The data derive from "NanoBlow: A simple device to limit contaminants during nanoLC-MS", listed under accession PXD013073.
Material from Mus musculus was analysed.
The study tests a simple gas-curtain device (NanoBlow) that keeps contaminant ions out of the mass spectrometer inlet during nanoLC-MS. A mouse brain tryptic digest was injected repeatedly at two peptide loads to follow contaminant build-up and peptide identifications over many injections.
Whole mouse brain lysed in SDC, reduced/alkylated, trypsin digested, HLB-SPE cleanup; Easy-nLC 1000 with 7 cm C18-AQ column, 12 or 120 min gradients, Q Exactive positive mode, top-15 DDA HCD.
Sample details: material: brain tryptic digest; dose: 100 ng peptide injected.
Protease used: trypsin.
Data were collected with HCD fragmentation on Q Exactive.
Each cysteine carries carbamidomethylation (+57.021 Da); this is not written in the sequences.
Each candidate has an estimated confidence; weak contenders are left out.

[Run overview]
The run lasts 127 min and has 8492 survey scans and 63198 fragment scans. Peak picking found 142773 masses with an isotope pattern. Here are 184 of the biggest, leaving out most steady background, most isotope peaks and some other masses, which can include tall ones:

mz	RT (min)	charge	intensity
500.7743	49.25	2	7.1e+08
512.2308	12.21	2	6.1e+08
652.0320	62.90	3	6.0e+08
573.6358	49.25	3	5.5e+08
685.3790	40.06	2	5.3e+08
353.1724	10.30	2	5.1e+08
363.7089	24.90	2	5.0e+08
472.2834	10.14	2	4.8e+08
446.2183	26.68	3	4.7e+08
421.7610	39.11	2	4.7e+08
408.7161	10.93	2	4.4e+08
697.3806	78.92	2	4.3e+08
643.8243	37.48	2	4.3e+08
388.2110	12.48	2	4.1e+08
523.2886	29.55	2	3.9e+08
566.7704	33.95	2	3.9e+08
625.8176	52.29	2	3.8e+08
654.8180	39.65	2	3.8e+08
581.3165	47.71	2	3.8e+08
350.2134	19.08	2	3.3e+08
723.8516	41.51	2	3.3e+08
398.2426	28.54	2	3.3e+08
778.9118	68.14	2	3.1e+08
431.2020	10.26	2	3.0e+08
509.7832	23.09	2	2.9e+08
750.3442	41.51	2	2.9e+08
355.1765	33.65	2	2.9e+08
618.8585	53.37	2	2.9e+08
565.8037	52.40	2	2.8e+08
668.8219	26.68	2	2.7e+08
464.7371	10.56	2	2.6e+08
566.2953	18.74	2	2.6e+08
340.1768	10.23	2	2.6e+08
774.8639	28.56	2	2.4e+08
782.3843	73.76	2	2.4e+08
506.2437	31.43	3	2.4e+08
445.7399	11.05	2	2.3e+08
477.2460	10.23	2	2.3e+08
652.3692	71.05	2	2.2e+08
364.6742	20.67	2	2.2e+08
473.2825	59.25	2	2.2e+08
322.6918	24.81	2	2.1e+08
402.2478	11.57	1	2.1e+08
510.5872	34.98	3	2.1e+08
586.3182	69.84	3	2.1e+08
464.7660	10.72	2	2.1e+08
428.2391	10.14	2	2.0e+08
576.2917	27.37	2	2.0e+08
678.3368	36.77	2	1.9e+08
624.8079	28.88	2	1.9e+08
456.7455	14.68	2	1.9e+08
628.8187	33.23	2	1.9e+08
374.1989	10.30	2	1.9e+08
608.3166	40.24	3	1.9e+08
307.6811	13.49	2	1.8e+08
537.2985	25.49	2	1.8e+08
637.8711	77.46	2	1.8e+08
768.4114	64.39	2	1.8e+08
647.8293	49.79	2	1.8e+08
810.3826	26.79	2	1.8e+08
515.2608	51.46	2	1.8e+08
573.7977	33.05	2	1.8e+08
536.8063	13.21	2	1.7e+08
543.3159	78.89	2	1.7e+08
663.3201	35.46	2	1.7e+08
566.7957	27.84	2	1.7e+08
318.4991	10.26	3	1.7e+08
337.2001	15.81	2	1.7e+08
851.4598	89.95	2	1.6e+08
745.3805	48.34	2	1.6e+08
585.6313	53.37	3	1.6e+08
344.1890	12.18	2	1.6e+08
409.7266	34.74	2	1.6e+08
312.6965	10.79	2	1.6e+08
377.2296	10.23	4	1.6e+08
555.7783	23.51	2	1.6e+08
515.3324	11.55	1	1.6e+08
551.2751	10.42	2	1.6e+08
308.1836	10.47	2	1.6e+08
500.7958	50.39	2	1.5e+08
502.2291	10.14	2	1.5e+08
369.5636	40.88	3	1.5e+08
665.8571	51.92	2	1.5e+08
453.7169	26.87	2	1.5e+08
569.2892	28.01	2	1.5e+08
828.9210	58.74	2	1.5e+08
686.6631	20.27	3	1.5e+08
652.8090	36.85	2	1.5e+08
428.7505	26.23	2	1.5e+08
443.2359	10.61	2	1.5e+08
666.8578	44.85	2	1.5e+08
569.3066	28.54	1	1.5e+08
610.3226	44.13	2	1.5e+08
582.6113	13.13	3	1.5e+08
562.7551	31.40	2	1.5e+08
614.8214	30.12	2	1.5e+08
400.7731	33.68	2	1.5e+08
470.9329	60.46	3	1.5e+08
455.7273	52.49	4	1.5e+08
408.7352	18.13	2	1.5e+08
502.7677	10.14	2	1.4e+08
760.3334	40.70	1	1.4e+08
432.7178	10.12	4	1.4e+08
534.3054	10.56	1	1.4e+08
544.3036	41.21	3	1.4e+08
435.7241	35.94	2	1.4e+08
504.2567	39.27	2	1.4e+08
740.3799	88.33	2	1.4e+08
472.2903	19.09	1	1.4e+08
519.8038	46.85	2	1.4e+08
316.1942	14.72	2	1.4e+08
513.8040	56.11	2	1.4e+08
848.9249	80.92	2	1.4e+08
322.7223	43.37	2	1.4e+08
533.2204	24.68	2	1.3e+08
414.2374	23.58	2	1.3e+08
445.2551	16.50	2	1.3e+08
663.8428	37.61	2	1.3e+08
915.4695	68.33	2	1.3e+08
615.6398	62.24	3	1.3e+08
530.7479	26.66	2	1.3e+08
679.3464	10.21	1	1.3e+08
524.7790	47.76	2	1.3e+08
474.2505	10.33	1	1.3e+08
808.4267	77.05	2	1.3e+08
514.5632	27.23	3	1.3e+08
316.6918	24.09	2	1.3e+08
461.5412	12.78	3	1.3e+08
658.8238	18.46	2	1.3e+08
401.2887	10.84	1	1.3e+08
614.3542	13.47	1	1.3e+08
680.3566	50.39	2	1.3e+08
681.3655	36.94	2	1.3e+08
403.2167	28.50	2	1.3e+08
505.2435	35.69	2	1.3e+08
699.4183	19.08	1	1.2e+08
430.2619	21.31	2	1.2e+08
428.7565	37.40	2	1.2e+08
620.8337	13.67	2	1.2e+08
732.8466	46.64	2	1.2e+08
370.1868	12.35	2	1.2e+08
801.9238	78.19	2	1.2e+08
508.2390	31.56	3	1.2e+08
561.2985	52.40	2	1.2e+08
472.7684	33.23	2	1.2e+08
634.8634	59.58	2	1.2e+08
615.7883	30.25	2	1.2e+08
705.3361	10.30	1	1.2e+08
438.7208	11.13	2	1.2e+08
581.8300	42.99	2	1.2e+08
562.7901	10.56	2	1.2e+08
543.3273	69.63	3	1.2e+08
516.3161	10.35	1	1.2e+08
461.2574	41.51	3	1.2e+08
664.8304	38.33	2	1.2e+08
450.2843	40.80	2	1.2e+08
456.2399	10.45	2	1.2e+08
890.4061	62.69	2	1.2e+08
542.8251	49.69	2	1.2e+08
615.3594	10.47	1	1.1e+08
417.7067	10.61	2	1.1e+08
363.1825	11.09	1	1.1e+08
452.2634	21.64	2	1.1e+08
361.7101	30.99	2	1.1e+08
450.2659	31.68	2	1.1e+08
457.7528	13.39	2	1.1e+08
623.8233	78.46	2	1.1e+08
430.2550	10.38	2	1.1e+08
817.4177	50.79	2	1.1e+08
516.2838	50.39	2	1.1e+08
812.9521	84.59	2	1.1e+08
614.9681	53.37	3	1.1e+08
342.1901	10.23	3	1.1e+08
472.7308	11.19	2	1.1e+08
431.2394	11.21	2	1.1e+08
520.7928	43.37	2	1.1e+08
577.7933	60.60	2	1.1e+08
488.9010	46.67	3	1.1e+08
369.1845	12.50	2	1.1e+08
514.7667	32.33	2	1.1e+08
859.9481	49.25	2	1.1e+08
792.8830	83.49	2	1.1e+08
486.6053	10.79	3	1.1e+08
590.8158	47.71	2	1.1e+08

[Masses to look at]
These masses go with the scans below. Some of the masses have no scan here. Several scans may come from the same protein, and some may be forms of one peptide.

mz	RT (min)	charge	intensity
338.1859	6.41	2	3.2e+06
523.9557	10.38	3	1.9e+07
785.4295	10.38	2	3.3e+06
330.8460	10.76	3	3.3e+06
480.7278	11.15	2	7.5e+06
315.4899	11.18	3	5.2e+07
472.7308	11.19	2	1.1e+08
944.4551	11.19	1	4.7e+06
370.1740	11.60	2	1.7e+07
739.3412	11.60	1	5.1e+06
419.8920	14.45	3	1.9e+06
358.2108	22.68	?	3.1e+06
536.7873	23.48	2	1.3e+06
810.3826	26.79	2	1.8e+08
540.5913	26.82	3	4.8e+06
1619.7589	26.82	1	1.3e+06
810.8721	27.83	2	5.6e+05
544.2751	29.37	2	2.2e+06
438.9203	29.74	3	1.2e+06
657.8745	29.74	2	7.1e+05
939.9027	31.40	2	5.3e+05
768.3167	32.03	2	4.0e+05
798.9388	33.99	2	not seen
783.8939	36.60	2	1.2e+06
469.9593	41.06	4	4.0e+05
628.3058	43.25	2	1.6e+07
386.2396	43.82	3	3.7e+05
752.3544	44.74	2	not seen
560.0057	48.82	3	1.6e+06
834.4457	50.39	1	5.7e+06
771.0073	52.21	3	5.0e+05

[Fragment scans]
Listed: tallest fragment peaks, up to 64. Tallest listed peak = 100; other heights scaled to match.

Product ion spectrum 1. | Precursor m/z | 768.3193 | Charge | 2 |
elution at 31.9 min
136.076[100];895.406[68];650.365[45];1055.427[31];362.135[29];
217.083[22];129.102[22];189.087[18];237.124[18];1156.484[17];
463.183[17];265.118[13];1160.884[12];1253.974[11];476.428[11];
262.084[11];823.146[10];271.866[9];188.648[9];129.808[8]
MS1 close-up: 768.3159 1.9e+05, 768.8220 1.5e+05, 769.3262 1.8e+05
Annotation: 895.406 is y7; 1055.427 is y8; 1156.484 is y9; 217.083 is b2; 129.102 is y1-H2O; 362.135 is b3-H2O; 463.183 is b4-H2O; 189.087 is a2; 237.124 is internal-TY-CO; 262.084 is internal-TC; 265.118 is internal-TY; 136.076 is imm(Y)
Possible peptides:
1. DTYTCPTEEEYK - 90%

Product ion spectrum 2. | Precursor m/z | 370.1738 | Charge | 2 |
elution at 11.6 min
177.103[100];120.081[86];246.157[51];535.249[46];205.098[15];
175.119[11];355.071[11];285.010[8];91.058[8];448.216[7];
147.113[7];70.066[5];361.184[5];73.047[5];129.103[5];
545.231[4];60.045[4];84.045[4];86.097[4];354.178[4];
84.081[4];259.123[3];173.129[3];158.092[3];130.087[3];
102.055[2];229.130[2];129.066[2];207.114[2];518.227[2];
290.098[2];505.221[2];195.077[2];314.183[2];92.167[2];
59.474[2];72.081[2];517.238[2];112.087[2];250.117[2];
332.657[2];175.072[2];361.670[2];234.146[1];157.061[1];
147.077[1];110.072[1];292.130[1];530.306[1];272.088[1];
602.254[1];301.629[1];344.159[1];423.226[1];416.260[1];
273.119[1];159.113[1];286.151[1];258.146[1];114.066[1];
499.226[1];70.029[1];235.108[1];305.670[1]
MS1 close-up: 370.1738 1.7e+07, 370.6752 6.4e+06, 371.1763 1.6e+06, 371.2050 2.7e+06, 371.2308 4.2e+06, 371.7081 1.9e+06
Annotation: 175.119 is y1; 246.157 is y2; 361.184 is y3; 448.216 is y4; 535.249 is y5; 205.098 is b2; 292.130 is b3; 158.092 is y1-NH3; 229.130 is y2-NH3; 344.159 is y3-NH3; 517.238 is y5-H2O; 518.227 is y5-NH3; 259.123 is y5-H2O^2+; 332.657 is y6-H2O^2+; 177.103 is a2; 147.077 is internal-SS-CO; 157.061 is internal-SS-H2O; 175.072 is internal-SS; 207.114 is internal-FS-CO; 235.108 is internal-FS; 272.088 is internal-SSD-H2O; 290.098 is internal-SSD; 60.045 is imm(S); 112.087 is imm(R-NH3); 120.081 is imm(F)
Possible peptides:
1. GFSSDAR - 99%

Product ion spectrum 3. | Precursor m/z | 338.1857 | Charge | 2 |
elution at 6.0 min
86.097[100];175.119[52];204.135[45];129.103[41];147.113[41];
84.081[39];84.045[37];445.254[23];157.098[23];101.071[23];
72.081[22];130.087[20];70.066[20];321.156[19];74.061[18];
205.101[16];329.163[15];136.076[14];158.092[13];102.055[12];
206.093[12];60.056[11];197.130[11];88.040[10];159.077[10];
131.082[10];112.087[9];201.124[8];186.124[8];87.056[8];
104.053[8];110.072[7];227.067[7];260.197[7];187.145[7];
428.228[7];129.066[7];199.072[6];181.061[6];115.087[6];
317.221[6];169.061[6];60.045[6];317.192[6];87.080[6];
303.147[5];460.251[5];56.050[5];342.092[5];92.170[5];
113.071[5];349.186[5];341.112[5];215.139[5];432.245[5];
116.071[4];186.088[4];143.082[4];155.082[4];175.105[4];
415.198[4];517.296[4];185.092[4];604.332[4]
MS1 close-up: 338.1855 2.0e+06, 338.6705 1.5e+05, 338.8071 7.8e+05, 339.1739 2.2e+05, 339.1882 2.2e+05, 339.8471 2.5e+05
Annotation: 147.113 is y1; 317.221 is y3; 517.296 is y5; 604.332 is y6; 159.077 is b2; 129.103 is y1-H2O; 130.087 is y1-NH3; 131.082 is a2; 60.045 is imm(S); 72.081 is imm(V); 84.045 is imm(E-H2O); 84.081 is imm(K-NH3); 102.055 is imm(E)
Possible peptides:
1. ASEAAVK - 90%

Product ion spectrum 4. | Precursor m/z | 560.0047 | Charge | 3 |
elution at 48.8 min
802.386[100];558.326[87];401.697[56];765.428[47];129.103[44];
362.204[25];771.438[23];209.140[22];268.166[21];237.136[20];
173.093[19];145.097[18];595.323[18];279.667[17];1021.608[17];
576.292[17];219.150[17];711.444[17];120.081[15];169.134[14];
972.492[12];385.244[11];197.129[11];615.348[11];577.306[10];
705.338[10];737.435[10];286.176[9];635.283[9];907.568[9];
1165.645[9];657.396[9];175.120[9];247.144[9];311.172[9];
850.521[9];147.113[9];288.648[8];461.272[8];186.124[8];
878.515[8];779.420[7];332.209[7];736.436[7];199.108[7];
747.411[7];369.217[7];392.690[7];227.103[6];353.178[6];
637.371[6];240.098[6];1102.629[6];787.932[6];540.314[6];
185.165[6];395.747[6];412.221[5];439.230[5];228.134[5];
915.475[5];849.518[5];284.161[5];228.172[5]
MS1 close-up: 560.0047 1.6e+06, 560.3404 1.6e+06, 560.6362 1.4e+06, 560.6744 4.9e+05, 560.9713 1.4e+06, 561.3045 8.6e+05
Annotation: 147.113 is y1; 362.204 is y3; 461.272 is y4; 558.326 is y5; 279.667 is y5^2+; 657.396 is y6; 771.438 is y7; 173.093 is b2; 286.176 is b3; 385.244 is b4; 711.444 is b7; 907.568 is b9; 1021.608 is b10; 129.103 is y1-H2O; 540.314 is y5-H2O; 268.166 is b3-H2O; 395.747 is b8-H2O^2+; 145.097 is a2; 284.161 is internal-PVS; 311.172 is internal-PVN; 412.221 is internal-TPVN
Possible peptides:
1. ATLVKPTPVNVPVSQK - 99%
Likely co-fragmented peptide: HVLSGTLGIPEHTYR (3+, m/z 560.64): 175.120 is y1; 237.136 is b2; 439.230 is y3; 576.292 is y4; 595.323 is b6; 705.338 is y5; 765.428 is b8; 802.386 is y6; 878.515 is b9; 915.475 is y7; 972.492 is y8

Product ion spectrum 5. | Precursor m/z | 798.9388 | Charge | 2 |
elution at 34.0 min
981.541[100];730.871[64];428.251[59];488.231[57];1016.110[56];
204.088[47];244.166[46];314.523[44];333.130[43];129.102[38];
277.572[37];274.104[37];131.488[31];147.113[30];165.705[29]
Annotation: 147.113 is y1; 244.166 is y2; 428.251 is y4; 981.541 is y9; 274.104 is b3; 488.231 is b5; 129.102 is y1-H2O
Possible peptides:
1. SEGITKPSLQQPSPK - 90%

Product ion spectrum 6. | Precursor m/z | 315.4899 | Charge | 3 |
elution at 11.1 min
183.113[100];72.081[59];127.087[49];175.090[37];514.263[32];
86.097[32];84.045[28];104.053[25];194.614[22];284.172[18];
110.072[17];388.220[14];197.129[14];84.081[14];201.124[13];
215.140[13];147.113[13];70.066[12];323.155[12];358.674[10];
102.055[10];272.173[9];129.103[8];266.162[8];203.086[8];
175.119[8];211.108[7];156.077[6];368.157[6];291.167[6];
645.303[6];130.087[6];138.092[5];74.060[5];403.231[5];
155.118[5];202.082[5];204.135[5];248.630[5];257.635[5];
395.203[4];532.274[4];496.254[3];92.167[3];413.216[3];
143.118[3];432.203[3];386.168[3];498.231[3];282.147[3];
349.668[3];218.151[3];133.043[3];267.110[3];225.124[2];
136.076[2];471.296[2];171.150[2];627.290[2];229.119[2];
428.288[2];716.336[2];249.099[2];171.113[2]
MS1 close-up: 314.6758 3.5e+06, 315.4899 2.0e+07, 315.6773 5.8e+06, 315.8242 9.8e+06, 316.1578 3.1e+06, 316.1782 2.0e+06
Annotation: 147.113 is y1; 74.060 is y1^2+; 284.172 is y2; 413.216 is y3; 514.263 is y4; 257.635 is y4^2+; 645.303 is y5; 323.155 is y5^2+; 716.336 is y6; 358.674 is y6^2+; 229.119 is b2; 129.103 is y1-H2O; 130.087 is y1-NH3; 266.162 is y2-H2O; 395.203 is y3-H2O; 496.254 is y4-H2O; 248.630 is y4-H2O^2+; 627.290 is y5-H2O; 349.668 is y6-H2O^2+; 211.108 is b2-H2O; 282.147 is b3-H2O; 102.055 is a1; 201.124 is a2; 368.157 is internal-TEH; 72.081 is imm(V); 84.045 is imm(E-H2O); 84.081 is imm(K-NH3); 104.053 is imm(M); 110.072 is imm(H)
Possible peptides:
1. EVAMTEHK - 99%

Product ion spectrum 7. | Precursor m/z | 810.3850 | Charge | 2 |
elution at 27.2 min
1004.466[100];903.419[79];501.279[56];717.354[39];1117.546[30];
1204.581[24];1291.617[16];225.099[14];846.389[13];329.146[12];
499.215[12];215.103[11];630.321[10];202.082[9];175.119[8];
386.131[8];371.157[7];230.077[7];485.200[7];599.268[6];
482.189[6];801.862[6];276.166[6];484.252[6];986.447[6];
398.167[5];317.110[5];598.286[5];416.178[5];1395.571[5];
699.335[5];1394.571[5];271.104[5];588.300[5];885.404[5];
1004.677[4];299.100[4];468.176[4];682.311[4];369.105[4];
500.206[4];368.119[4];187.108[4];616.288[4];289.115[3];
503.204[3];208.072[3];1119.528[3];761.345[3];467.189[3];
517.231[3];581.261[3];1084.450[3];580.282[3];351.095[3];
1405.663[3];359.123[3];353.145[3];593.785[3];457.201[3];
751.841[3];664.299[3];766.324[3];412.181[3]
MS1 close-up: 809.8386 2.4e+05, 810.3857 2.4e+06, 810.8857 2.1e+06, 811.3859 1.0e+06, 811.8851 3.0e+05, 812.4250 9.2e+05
Annotation: 175.119 is y1; 276.166 is y2; 501.279 is y4; 630.321 is y5; 846.389 is y7; 1004.466 is y9; 1117.546 is y10; 1204.581 is y11; 1291.617 is y12; 1405.663 is y13; 215.103 is b2; 329.146 is b3; 416.178 is b4; 503.204 is b5; 616.288 is b6; 903.419 is b9; 484.252 is y4-NH3; 986.447 is y9-H2O; 593.785 is y11-H2O^2+; 751.841 is y14-H2O^2+; 398.167 is b4-H2O; 485.200 is b5-H2O; 598.286 is b6-H2O; 599.268 is b6-NH3; 699.335 is b7-H2O; 885.404 is b9-H2O; 187.108 is a2; 588.300 is a6; 801.862 is precursor-NH3^2+; 202.082 is internal-NS; 230.077 is internal-DN; 271.104 is internal-NSS-H2O; 289.115 is internal-NSS; 299.100 is internal-DNS-H2O; 317.110 is internal-DNS
Possible peptides:
1. VDNSSLTGESEPQTR - 99%

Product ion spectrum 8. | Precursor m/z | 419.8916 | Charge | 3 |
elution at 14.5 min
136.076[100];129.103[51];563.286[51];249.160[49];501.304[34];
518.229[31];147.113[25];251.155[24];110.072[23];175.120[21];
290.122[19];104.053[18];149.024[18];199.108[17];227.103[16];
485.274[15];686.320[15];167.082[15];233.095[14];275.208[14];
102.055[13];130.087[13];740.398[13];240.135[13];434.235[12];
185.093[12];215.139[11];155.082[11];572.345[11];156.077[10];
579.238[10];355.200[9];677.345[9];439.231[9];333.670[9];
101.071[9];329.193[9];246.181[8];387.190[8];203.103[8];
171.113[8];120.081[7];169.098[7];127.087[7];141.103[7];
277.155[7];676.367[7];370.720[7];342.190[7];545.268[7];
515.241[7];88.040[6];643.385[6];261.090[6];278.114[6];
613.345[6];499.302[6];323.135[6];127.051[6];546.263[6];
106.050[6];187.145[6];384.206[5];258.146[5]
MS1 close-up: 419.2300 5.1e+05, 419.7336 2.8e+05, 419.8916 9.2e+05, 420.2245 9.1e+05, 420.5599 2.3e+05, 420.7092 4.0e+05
Annotation: 147.113 is y1; 275.208 is y2; 501.304 is y4; 251.155 is y4^2+; 572.345 is y5; 643.385 is y6; 370.720 is y7^2+; 258.146 is b2; 387.190 is b3; 518.229 is b4; 686.320 is b6; 129.103 is y1-H2O; 130.087 is y1-NH3; 240.135 is b2-H2O; 185.093 is b3-H2O^2+; 355.200 is internal-PEK; 102.055 is imm(E); 104.053 is imm(M)
Possible peptides:
1. KEEMPAAPEKK - 99%

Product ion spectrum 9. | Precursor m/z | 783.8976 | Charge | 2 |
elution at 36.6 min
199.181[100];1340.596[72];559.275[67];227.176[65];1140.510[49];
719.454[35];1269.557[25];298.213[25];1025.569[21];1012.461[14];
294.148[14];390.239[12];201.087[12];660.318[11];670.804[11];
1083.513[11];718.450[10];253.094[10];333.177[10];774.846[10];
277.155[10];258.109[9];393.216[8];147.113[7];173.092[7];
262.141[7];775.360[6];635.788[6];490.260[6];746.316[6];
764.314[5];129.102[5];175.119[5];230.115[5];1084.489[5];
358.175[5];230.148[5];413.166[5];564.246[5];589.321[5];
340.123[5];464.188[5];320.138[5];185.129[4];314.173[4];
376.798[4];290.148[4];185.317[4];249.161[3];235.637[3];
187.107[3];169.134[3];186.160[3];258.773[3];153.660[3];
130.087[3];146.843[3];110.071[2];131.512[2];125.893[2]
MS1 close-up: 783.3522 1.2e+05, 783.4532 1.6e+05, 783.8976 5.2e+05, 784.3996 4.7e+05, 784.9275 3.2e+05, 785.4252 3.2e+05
Annotation: 147.113 is y1; 262.141 is y2; 333.177 is y3; 559.275 is y5; 660.318 is y6; 1012.461 is y10; 1083.513 is y11; 1140.510 is y12; 1269.557 is y13; 1340.596 is y14; 670.804 is y14^2+; 227.176 is b2; 298.213 is b3; 129.102 is y1-H2O; 130.087 is y1-NH3; 199.181 is a2; 173.092 is internal-AE-CO; 185.129 is internal-IA; 201.087 is internal-AE; 258.109 is internal-AEG; 314.173 is internal-IAE; 413.166 is internal-PEAD
Possible peptides:
1. IIAEGAN(-17.03)GPTTPEADK - 70%

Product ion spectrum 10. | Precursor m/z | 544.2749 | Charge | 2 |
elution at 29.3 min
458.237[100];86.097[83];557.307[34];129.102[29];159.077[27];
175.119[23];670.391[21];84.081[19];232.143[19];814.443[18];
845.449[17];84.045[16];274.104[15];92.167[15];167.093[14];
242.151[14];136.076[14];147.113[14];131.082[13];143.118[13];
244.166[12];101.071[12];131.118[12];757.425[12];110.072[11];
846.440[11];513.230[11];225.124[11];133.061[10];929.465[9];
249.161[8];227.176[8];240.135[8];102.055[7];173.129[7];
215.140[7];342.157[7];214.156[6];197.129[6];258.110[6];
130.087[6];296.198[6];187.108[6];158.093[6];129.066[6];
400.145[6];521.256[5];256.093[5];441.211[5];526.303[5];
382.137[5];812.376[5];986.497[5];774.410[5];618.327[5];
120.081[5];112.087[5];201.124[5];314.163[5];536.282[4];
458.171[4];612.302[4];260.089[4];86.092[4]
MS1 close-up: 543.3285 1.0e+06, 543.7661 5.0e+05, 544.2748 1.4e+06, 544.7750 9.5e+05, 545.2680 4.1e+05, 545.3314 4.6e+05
Annotation: 175.119 is y1; 757.425 is y6; 814.443 is y7; 929.465 is y8; 986.497 is y9; 159.077 is b2; 274.104 is b3; 158.093 is y1-NH3; 256.093 is b3-H2O; 131.082 is a2; 84.045 is imm(Q-NH3); 84.081 is imm(K-NH3); 101.071 is imm(Q); 112.087 is imm(R-NH3)
Possible peptides:
1. TGDGQTPQKR - 90%

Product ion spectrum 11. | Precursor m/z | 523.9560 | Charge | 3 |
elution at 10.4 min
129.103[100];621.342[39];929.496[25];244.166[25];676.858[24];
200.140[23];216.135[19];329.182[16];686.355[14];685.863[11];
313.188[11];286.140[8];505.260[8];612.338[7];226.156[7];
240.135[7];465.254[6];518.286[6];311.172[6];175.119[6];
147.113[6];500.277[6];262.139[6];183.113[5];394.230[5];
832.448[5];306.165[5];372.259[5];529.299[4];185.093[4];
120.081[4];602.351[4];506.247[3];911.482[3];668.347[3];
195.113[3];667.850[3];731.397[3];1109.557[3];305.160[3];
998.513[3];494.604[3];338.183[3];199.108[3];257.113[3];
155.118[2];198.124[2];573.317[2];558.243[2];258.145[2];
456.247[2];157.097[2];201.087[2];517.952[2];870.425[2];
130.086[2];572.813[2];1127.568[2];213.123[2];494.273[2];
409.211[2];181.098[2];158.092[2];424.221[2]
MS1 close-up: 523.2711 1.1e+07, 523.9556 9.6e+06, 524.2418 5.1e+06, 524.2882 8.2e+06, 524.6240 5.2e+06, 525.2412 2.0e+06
Annotation: 147.113 is y1; 244.166 is y2; 372.259 is y3; 602.351 is y5; 731.397 is y6; 832.448 is y7; 929.496 is y8; 465.254 is y8^2+; 529.299 is y9^2+; 572.813 is y10^2+; 621.342 is y11^2+; 685.863 is y12^2+; 500.277 is y13^3+; 200.140 is b2; 329.182 is b3; 129.103 is y1-H2O; 130.086 is y1-NH3; 226.156 is y2-H2O; 911.482 is y8-H2O; 456.247 is y8-H2O^2+; 612.338 is y11-H2O^2+; 676.858 is y12-H2O^2+; 183.113 is b2-NH3; 311.172 is b3-H2O; 409.211 is b4-NH3; 517.952 is precursor-H2O^3+; 157.097 is internal-PS-CO; 181.098 is internal-PT-H2O; 185.093 is internal-PS; 198.124 is internal-SK-H2O; 199.108 is internal-PT; 216.135 is internal-SK; 240.135 is internal-KE-H2O; 258.145 is internal-KE; 313.188 is internal-PSK; 558.243 is internal-PTETE; 573.317 is y10^2+ iso1
Possible peptides:
1. AKEPSKPTETEKPK - 99%

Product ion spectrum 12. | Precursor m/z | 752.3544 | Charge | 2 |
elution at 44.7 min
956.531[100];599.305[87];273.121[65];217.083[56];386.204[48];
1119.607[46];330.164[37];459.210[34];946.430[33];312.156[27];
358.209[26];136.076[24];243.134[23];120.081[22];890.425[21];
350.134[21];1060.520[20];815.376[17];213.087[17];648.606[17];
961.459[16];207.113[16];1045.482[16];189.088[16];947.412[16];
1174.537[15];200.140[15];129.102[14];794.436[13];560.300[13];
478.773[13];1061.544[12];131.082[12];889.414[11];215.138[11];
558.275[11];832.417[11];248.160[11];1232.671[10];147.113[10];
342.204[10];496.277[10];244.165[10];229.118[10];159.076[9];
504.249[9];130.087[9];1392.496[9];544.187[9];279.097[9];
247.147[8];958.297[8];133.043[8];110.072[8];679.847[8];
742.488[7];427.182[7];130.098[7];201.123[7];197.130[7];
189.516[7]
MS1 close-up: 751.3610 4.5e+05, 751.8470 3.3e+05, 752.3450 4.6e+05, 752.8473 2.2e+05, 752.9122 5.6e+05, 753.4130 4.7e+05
Annotation: 147.113 is y1; 599.305 is y5; 815.376 is y7; 946.430 is y8; 1045.482 is y9; 1174.537 is y10; 217.083 is b2; 330.164 is b3; 459.210 is b4; 558.275 is b5; 129.102 is y1-H2O; 130.087 is y1-NH3; 312.156 is b3-H2O; 189.088 is a2; 342.204 is internal-IEV
Possible peptides:
1. SEIEVMSEPPEEK - 99%

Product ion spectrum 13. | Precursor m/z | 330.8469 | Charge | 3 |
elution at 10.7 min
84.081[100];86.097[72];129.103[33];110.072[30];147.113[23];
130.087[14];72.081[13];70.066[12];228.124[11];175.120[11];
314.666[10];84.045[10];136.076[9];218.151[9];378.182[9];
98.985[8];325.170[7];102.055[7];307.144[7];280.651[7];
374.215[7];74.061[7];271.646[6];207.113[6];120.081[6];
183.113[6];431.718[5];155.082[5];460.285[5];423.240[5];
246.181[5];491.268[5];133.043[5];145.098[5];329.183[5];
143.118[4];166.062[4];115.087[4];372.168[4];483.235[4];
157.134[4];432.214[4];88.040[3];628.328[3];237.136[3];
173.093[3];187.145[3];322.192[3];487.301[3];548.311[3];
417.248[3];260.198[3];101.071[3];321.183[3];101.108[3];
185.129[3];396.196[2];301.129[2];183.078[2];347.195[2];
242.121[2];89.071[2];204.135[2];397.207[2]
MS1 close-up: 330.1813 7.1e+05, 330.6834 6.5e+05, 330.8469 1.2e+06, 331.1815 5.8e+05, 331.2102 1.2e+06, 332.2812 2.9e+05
Annotation: 147.113 is y1; 74.061 is y1^2+; 307.144 is y2; 378.182 is y3; 491.268 is y4; 628.328 is y5; 314.666 is y5^2+; 396.196 is y6^2+; 431.718 is y7^2+; 129.103 is y1-H2O; 130.087 is y1-NH3; 183.113 is b2-NH3; 483.235 is b4-NH3; 242.121 is b4-NH3^2+; 101.108 is a1; 325.170 is precursor-NH3^3+; 372.168 is internal-AYH; 84.081 is imm(K-NH3); 86.097 is imm(L/I); 110.072 is imm(H); 133.043 is imm(C(cam)); 136.076 is imm(Y)
Possible peptides:
1. KAYHLACK - 99%

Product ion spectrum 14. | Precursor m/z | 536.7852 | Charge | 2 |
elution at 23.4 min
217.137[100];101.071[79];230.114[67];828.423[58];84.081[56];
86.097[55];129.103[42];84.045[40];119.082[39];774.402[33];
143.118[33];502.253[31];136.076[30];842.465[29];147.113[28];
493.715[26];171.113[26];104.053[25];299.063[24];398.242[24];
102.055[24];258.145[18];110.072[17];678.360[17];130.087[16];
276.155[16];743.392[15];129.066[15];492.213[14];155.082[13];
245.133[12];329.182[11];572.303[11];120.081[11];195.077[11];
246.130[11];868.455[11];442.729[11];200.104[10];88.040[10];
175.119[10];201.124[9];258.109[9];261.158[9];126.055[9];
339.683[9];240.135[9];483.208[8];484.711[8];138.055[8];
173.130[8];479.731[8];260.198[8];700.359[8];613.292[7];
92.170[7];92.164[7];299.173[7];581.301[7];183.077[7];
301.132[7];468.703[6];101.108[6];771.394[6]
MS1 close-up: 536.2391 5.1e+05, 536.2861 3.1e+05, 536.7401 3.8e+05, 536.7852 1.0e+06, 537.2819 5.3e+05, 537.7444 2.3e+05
Annotation: 147.113 is y1; 398.242 is y4; 572.303 is y6; 700.359 is y7; 771.394 is y8; 828.423 is y9; 245.133 is b2; 129.103 is y1-H2O; 130.087 is y1-NH3; 217.137 is a2; 84.045 is imm(Q-NH3); 84.081 is imm(K-NH3); 86.097 is imm(L/I); 101.071 is imm(Q); 101.108 is imm(K); 104.053 is imm(M)
Possible peptides:
1. MIGAQSSPGPK - 90%

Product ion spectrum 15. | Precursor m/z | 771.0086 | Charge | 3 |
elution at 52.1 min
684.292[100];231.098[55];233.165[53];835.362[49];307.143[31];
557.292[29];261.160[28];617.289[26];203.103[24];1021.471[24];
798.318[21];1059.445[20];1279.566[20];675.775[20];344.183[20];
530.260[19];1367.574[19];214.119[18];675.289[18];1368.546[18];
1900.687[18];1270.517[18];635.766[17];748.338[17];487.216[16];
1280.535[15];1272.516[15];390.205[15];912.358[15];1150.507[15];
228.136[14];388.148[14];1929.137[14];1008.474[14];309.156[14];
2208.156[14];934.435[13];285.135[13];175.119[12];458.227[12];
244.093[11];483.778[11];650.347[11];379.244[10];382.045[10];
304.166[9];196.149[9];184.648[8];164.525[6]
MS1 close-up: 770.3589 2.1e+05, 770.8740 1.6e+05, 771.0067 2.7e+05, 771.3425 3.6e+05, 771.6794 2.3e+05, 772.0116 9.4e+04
Annotation: 307.143 is y2; 798.318 is y6; 912.358 is y7; 1270.517 is y10; 635.766 is y10^2+; 1367.574 is y11; 684.292 is y11^2+; 231.098 is b2; 344.183 is b3; 458.227 is b4; 557.292 is b5; 675.289 is y11-H2O^2+; 675.775 is y11-NH3^2+; 203.103 is a2; 214.119 is internal-NV; 228.136 is internal-LN; 244.093 is internal-QD; 309.156 is internal-PPN; 388.148 is internal-GSQD
Possible peptides:
1. TELNVGSQDPPNFNTCTECK - 90%
Likely co-fragmented peptide: FLEESVSMSPEER (2+, m/z 770.36): 175.119 is y1; 261.160 is b2; 390.205 is b3; 530.260 is y4; 617.289 is y5; 835.362 is y7; 934.435 is y8; 1021.471 is y9; 1150.507 is y10

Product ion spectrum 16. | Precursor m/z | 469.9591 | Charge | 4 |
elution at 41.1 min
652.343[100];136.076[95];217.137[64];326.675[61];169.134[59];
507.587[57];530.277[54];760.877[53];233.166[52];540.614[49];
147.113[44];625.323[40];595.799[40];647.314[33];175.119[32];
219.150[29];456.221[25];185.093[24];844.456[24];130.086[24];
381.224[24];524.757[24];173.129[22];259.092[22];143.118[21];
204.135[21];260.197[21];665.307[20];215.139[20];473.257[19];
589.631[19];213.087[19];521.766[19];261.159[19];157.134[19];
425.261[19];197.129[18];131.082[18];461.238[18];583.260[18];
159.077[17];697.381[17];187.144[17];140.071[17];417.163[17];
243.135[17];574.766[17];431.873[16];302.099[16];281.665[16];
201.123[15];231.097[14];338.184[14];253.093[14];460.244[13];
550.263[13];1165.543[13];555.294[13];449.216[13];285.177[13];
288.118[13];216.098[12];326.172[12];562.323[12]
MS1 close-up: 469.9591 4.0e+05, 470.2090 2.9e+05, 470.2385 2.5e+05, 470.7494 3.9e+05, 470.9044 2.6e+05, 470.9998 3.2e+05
Annotation: 147.113 is y1; 381.224 is y3; 665.307 is y10^2+; 159.077 is b2; 288.118 is b3; 417.163 is b4; 130.086 is y1-NH3; 574.766 is y9-H2O^2+; 131.082 is a2; 136.076 is imm(Y)
Possible peptides:
1. SAEEMYEEMMHKPHK - 90%

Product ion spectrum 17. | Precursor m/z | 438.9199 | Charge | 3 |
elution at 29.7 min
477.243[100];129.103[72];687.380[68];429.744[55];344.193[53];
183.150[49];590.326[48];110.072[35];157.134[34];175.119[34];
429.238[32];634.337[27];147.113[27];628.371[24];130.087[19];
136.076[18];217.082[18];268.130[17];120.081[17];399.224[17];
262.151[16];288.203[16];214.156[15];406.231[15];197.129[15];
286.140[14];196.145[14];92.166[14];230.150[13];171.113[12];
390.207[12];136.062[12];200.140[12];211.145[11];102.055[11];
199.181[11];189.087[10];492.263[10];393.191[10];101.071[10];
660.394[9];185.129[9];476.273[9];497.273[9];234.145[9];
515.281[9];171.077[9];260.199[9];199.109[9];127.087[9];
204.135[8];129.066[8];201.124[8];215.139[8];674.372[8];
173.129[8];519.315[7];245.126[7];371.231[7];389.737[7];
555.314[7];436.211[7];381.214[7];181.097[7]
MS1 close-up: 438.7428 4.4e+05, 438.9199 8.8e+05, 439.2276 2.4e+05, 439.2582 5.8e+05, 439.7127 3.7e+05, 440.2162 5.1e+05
Annotation: 175.119 is y1; 262.151 is y2; 390.207 is y3; 477.243 is y4; 590.326 is y5; 687.380 is y6; 344.193 is y6^2+; 230.150 is b2; 515.281 is b5; 628.371 is b6; 245.126 is y2-NH3; 497.273 is b5-H2O; 268.130 is internal-PTS-H2O; 286.140 is internal-PTS; 399.224 is internal-PTSL; 101.071 is imm(Q)
Possible peptides:
1. TKPTSLPISQSR - 99%

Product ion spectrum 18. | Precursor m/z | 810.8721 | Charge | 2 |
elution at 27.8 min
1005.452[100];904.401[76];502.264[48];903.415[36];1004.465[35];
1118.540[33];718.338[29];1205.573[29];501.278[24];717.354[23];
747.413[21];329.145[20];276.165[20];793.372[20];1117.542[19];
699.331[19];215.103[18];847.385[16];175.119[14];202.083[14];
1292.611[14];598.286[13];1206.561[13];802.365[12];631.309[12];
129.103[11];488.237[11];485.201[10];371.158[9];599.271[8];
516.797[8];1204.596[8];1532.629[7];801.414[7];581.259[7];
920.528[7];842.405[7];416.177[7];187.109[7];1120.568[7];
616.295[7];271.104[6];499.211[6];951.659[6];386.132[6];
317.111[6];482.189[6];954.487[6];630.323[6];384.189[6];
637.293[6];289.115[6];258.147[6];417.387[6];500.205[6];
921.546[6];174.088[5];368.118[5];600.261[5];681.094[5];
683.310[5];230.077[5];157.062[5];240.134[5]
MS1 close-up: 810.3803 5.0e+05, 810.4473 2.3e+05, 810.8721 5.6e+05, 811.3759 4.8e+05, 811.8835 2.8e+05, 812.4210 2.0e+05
Relative to scan 7, the neutral mass is about 0.97 Da heavier. The peaks in common include that scan's b2, b3, b4, b6, b9, y1 and y2. Shifted by that mass: that scan's y4 to 502.264, y5 to 631.309, y9 to 1005.452, y10 to 1118.540, y11 to 1205.573.
Annotation: 175.119 is y1; 276.165 is y2; 502.264 is y4; 631.309 is y5; 718.338 is y6; 847.385 is y7; 904.401 is y8; 1005.452 is y9; 1118.540 is y10; 1205.573 is y11; 1292.611 is y12; 215.103 is b2; 329.145 is b3; 416.177 is b4; 616.295 is b6; 717.354 is b7; 903.415 is b9; 485.201 is b5-H2O; 598.286 is b6-H2O; 599.271 is b6-NH3; 699.331 is b7-H2O; 187.109 is a2; 802.365 is precursor-NH3^2+; 174.088 is internal-NS-CO; 202.083 is internal-NS; 230.077 is internal-DN; 271.104 is internal-NSS-H2O; 289.115 is internal-NSS; 317.111 is internal-DNS
Possible peptides:
1. VDNSSLTGESEPQ(+0.98)TR - 95%

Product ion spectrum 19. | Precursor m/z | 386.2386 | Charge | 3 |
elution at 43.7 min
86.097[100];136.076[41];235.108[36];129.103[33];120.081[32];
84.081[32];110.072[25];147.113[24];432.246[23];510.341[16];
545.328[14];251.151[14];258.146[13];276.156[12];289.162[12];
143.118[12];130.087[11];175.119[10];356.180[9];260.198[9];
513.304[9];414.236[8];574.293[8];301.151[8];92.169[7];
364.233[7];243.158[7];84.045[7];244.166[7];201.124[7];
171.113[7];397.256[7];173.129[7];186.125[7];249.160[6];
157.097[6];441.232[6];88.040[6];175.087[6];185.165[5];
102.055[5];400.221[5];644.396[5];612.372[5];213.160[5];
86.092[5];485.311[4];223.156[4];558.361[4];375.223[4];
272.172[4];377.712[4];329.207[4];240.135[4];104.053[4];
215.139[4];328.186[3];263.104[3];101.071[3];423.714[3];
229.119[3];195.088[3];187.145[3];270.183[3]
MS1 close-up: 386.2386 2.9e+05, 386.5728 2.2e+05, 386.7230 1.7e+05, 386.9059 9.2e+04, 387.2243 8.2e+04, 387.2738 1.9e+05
Annotation: 147.113 is y1; 276.156 is y2; 375.223 is y3; 432.246 is y4; 545.328 is y5; 644.396 is y6; 186.125 is b2; 301.151 is b3; 414.236 is b4; 513.304 is b5; 612.372 is b6; 129.103 is y1-H2O; 130.087 is y1-NH3; 258.146 is y2-H2O; 485.311 is a5; 270.183 is internal-VLG; 328.186 is internal-DIV; 84.045 is imm(E-H2O); 84.081 is imm(K-NH3); 86.097 is imm(L/I); 88.040 is imm(D); 102.055 is imm(E)
Possible peptides:
1. GKDIVVLGVEK - 99%

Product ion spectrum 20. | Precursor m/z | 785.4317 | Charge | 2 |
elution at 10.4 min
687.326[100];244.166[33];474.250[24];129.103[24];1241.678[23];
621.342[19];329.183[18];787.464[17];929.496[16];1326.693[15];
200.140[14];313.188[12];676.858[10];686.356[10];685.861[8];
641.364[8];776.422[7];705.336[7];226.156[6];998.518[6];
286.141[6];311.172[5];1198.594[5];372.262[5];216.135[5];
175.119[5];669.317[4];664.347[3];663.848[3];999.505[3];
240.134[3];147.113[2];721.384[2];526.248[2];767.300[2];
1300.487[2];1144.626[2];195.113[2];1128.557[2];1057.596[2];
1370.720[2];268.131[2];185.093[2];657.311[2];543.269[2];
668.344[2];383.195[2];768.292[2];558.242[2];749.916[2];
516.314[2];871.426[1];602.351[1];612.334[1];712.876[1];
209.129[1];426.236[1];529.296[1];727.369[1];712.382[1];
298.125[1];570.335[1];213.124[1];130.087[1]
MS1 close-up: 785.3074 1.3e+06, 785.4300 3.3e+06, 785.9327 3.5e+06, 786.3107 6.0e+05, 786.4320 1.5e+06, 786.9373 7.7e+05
Same neutral mass as scan 11, at another charge and at about the same time. Shared peaks include that scan's y1, y2, y3, y5, y8, y9^2+, y11^2+ and y12^2+.
Annotation: 147.113 is y1; 244.166 is y2; 372.262 is y3; 602.351 is y5; 929.496 is y8; 1057.596 is y9; 529.296 is y9^2+; 1144.626 is y10; 1241.678 is y11; 621.342 is y11^2+; 1370.720 is y12; 685.861 is y12^2+; 749.916 is y13^2+; 200.140 is b2; 329.183 is b3; 426.236 is b4; 641.364 is b6; 1198.594 is b11; 1326.693 is b12; 663.848 is b12^2+; 712.382 is b13^2+; 129.103 is y1-H2O; 130.087 is y1-NH3; 226.156 is y2-H2O; 612.334 is y11-H2O^2+; 676.858 is y12-H2O^2+; 311.172 is b3-H2O; 721.384 is b7-NH3; 776.422 is precursor-H2O^2+; 185.093 is internal-PS; 216.135 is internal-SK; 313.188 is internal-PSK; 558.242 is internal-PTETE; 664.347 is b12^2+ iso1
Possible peptides:
1. AKEPSKPTETEKPK - 99%

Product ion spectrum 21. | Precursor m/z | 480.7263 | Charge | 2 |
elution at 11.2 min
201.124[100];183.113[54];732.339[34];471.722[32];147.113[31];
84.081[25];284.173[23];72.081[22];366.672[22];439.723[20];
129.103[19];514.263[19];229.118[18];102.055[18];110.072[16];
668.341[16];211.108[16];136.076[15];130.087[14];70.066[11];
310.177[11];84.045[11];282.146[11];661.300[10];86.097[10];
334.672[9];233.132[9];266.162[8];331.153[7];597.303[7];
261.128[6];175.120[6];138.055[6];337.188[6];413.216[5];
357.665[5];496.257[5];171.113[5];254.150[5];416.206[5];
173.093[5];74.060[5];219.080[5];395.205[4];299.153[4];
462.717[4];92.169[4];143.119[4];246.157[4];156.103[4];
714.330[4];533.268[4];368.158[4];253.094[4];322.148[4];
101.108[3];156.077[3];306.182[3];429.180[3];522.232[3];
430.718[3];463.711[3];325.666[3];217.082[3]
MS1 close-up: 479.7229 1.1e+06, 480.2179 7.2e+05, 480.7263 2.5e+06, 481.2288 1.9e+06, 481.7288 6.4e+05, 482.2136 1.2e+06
Against scan 6, the neutral mass is about 15.99 Da heavier. Shared peaks include scan 6's b2, y1, y2, y3 and y4. Moved by the same mass, divided by the ion's charge: that scan's y5 to 661.300, y5^2+ to 331.153, y6 to 732.339, y6^2+ to 366.672.
Annotation: 147.113 is y1; 284.173 is y2; 413.216 is y3; 514.263 is y4; 661.300 is y5; 331.153 is y5^2+; 732.339 is y6; 366.672 is y6^2+; 416.206 is y7^2+; 229.118 is b2; 129.103 is y1-H2O; 130.087 is y1-NH3; 266.162 is y2-H2O; 395.205 is y3-H2O; 496.257 is y4-H2O; 597.303 is y5-CH4SO; 299.153 is y5-CH4SO^2+; 322.148 is y5-H2O^2+; 668.341 is y6-CH4SO; 714.330 is y6-H2O; 334.672 is y6-CH4SO^2+; 357.665 is y6-H2O^2+; 211.108 is b2-H2O; 282.146 is b3-H2O; 429.180 is b4-H2O; 102.055 is a1; 201.124 is a2; 471.722 is precursor-H2O^2+; 143.119 is internal-VA-CO; 171.113 is internal-VA; 219.080 is internal-AM(+15.99); 368.158 is internal-TEH; 72.081 is imm(V); 74.060 is imm(T); 84.045 is imm(E-H2O); 84.081 is imm(K-NH3); 101.108 is imm(K); 110.072 is imm(H)
Possible peptides:
1. EVAM(+15.99)TEHK - 99%

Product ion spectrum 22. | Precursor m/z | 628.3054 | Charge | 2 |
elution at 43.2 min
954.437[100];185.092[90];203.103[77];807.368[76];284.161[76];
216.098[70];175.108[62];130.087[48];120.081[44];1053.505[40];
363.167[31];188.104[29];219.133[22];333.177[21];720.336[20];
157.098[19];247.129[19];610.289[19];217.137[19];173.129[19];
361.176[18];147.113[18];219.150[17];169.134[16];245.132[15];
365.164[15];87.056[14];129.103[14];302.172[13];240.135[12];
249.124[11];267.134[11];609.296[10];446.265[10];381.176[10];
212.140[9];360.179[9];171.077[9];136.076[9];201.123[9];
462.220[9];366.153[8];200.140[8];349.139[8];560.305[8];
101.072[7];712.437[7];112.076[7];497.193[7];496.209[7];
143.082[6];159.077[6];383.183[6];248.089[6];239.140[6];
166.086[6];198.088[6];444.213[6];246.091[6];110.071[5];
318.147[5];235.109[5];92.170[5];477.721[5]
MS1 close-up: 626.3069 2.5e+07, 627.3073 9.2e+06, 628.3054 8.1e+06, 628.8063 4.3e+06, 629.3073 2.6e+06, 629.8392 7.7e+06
Annotation: 147.113 is y1; 333.177 is y3; 446.265 is y4; 560.305 is y5; 720.336 is y6; 807.368 is y7; 954.437 is y8; 477.721 is y8^2+; 1053.505 is y9; 203.103 is b2; 302.172 is b3; 129.103 is y1-H2O; 130.087 is y1-NH3; 185.092 is b2-H2O; 284.161 is b3-H2O; 175.108 is a2; 173.129 is internal-TV-CO; 201.123 is internal-TV; 235.109 is internal-FS; 87.056 is imm(N); 120.081 is imm(F)
Possible peptides:
1. TTVFSCNLGEK - 99%

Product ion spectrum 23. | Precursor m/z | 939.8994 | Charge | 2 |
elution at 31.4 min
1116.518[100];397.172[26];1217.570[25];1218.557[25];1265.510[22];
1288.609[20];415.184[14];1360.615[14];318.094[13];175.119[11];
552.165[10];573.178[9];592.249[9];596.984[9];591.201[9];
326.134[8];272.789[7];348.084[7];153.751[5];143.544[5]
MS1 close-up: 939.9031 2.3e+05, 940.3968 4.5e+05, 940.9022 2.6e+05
Annotation: 175.119 is y1; 1116.518 is y9; 1217.570 is y10; 1288.609 is y11; 318.094 is b3; 591.201 is b6; 573.178 is b6-H2O
Possible peptides:
1. DSDDSAATPQDETIEER - 90%

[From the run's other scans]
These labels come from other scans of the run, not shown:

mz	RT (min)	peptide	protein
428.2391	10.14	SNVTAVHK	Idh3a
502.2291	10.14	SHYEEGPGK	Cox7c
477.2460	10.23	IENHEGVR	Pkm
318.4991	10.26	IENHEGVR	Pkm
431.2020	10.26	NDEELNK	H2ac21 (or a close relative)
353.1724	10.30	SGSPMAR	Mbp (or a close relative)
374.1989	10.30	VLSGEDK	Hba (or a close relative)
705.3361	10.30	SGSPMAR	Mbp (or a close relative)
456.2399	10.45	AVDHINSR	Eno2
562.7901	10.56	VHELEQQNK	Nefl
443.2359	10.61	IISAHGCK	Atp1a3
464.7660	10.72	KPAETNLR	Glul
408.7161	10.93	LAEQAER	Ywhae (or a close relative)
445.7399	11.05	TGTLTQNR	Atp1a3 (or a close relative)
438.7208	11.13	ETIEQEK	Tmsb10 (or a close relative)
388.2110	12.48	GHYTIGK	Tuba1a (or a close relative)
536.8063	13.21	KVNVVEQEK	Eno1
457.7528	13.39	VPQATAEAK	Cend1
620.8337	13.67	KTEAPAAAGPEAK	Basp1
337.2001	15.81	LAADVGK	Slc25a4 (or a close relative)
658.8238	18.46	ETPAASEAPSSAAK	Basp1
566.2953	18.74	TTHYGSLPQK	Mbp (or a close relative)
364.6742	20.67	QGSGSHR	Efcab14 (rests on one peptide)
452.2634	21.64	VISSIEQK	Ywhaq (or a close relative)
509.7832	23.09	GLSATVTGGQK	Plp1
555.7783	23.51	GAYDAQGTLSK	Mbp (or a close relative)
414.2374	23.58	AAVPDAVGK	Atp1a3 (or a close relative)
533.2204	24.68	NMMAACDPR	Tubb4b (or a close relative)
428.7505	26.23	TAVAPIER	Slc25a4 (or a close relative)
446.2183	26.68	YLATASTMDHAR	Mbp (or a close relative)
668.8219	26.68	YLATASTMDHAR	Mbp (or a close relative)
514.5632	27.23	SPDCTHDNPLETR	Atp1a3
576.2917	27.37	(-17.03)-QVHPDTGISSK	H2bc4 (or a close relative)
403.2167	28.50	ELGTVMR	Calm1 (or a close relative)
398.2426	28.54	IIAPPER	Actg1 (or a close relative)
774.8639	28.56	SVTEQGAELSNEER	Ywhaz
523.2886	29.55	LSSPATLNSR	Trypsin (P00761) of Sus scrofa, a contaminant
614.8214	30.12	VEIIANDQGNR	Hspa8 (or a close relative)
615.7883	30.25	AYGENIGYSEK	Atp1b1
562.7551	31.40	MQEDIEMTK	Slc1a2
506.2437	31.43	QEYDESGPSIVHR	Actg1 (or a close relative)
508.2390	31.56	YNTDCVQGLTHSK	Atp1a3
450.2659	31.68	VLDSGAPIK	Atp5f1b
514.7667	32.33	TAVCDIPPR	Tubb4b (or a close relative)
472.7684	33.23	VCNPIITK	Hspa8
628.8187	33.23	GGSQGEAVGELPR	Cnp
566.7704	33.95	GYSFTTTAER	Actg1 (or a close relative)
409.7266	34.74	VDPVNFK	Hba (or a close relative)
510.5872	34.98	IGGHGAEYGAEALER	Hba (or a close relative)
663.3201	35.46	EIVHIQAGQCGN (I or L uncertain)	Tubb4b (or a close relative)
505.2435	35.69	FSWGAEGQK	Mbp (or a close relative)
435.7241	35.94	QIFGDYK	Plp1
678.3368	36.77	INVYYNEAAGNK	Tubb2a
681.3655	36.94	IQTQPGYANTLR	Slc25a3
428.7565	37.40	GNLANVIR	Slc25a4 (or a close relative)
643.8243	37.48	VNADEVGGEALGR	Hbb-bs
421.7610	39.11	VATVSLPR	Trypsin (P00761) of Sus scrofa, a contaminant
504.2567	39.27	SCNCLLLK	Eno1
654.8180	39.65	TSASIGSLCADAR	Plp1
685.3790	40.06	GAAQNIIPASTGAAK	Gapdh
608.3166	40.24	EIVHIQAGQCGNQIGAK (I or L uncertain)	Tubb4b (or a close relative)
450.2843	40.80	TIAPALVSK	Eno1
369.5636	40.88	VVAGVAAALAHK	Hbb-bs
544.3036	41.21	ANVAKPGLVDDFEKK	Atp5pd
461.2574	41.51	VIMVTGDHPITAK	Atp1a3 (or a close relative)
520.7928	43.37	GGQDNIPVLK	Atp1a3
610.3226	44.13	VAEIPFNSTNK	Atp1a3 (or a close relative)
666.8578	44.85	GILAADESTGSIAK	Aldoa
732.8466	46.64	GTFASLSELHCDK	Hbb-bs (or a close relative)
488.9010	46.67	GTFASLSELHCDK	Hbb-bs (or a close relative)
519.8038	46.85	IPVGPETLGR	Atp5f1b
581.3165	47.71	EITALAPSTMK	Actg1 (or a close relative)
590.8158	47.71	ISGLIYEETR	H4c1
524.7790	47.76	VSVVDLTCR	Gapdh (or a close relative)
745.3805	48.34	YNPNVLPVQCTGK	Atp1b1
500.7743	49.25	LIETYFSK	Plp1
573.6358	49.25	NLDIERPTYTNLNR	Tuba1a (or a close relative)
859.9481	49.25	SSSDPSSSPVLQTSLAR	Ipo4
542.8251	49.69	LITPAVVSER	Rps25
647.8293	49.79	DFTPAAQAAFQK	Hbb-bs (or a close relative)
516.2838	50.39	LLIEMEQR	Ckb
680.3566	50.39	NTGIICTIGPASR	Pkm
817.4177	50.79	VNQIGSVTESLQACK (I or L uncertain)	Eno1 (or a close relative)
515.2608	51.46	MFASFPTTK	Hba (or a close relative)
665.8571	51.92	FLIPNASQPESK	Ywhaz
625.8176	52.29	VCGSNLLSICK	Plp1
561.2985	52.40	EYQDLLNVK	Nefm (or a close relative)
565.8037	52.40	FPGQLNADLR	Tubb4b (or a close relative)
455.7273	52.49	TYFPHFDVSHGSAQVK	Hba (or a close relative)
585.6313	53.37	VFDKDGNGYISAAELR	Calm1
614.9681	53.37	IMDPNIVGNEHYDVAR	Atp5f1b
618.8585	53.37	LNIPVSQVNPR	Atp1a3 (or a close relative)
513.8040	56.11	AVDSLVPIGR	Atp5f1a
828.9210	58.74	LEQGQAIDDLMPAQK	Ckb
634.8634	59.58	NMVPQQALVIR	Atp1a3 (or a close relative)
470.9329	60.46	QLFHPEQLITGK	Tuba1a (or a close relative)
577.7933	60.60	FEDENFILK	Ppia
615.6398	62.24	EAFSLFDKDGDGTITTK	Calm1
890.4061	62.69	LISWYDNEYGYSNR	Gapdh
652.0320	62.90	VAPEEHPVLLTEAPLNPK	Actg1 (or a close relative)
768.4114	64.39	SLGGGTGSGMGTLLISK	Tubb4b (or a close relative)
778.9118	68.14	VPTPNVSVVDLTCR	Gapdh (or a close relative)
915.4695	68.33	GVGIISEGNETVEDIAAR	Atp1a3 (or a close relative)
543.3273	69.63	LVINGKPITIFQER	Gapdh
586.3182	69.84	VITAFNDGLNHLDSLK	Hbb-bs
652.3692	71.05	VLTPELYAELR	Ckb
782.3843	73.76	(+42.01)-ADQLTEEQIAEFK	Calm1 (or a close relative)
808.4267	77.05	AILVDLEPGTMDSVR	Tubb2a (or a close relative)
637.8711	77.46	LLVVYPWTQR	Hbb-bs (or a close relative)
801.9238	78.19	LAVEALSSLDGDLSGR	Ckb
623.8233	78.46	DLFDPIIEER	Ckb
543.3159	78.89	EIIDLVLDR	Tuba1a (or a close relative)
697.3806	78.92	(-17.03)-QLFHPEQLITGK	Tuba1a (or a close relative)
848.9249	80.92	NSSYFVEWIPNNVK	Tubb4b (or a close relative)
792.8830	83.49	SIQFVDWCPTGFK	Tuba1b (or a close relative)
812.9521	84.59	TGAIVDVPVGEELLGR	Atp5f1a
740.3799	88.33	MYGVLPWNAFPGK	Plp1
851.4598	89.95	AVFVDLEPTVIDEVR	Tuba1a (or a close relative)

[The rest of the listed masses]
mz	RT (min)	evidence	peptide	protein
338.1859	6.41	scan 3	ASEAAVK	Aak1 (or a close relative)
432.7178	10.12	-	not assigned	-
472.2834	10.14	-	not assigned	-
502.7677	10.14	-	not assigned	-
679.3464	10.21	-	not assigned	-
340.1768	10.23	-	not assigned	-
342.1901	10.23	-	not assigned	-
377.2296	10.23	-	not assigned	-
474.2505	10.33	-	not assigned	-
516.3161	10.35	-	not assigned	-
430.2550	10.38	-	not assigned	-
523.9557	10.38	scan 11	AKEPSKPTETEKPK	Nefh
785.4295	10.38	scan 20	AKEPSKPTETEKPK	Nefh
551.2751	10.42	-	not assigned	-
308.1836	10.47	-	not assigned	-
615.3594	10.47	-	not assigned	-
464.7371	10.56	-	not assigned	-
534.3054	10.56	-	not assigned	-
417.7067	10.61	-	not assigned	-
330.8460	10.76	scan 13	KAYHLACK	Pacsin1
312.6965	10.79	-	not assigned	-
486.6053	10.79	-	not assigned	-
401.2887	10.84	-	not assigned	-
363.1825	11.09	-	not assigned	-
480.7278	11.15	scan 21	EVAM(+15.99)TEHK	Atp1a3
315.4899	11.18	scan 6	EVAMTEHK	Atp1a3
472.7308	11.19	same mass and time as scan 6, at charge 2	EVAMTEHK	Atp1a3
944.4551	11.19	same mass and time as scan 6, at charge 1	EVAMTEHK	Atp1a3
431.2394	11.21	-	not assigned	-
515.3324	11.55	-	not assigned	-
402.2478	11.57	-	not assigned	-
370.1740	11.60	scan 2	GFSSDAR	Pvalb
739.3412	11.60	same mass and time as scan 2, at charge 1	GFSSDAR	Pvalb
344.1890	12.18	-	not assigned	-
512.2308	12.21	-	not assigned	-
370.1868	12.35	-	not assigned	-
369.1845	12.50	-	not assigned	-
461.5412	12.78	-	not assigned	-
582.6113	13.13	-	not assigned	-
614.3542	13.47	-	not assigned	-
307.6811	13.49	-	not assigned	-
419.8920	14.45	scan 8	KEEMPAAPEKK	Nefh
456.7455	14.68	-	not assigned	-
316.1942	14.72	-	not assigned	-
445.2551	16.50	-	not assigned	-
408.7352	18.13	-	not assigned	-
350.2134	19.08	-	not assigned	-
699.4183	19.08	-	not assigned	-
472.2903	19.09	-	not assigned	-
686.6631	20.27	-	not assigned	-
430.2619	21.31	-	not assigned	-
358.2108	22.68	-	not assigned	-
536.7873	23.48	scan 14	MIGAQSSPGPK	Trio
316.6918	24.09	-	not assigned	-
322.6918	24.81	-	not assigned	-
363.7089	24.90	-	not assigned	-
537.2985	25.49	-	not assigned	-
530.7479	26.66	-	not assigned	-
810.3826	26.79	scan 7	VDNSSLTGESEPQTR	Atp1a3 (or a close relative)
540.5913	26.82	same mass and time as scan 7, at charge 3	VDNSSLTGESEPQTR	Atp1a3 (or a close relative)
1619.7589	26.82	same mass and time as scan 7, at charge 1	VDNSSLTGESEPQTR	Atp1a3 (or a close relative)
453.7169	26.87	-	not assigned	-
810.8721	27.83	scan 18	VDNSSLTGESEPQ(+0.98)TR	Atp1a3 (or a close relative)
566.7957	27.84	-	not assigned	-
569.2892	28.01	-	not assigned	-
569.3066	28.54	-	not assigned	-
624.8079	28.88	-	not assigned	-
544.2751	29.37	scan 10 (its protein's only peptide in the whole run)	TGDGQTPQKR	Slc5a10 (rests on one peptide)
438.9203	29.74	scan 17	TKPTSLPISQSR	Pclo
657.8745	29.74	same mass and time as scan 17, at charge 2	TKPTSLPISQSR	Pclo
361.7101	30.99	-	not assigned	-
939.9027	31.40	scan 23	DSDDSAATPQDETIEER	Trio
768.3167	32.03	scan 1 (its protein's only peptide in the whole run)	DTYTCPTEEEYK	Ggps1 (rests on one peptide)
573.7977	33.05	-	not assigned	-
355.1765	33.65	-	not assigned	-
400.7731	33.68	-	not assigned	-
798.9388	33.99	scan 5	SEGITKPSLQQPSPK	Pclo
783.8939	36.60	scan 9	IIAEGAN(-17.03)GPTTPEADK (uncertain)	Glud1, if the peptide is right
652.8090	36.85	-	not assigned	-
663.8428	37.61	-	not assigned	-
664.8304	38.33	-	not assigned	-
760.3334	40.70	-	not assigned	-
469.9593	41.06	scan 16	SAEEMYEEMMHKPHK	Pclo
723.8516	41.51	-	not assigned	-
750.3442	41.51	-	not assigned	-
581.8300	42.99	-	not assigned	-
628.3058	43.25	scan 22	TTVFSCNLGEK	Fabp5
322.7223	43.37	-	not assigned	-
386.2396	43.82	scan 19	GKDIVVLGVEK	Psma7
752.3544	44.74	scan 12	SEIEVMSEPPEEK	Srgap2
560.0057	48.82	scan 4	ATLVKPTPVNVPVSQK	Pdcd6ip
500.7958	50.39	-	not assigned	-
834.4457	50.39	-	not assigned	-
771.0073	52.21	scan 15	TELNVGSQDPPNFNTCTECK	Pclo
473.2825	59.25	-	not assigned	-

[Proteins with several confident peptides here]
- Scans 5, 15, 16 and 17: 4 peptides of Protein piccolo (Pclo, Q9QYX7). These scans cover residues 200-214, 1002-1021, 1848-1862 and 4265-4276 of its 5068 residues.
- Scans 6, 7, 18 and 21: 2 peptides of Sodium/potassium-transporting ATPase subunit alpha-3 (Atp1a3, Q6PIC6). These scans cover residues 28-35 and 203-217 of its 1013 residues. 1 of the peptides could also come from a close relative.
- Scans 8, 11 and 20: 2 peptides of Neurofilament heavy polypeptide (Nefh, P19246). These scans cover residues 997-1021 of its 1090 residues.
- Scans 14 and 23: 2 peptides of Triple functional domain protein (Trio, Q0KL02). These scans cover residues 1757-1767 and 1817-1833 of its 3102 residues.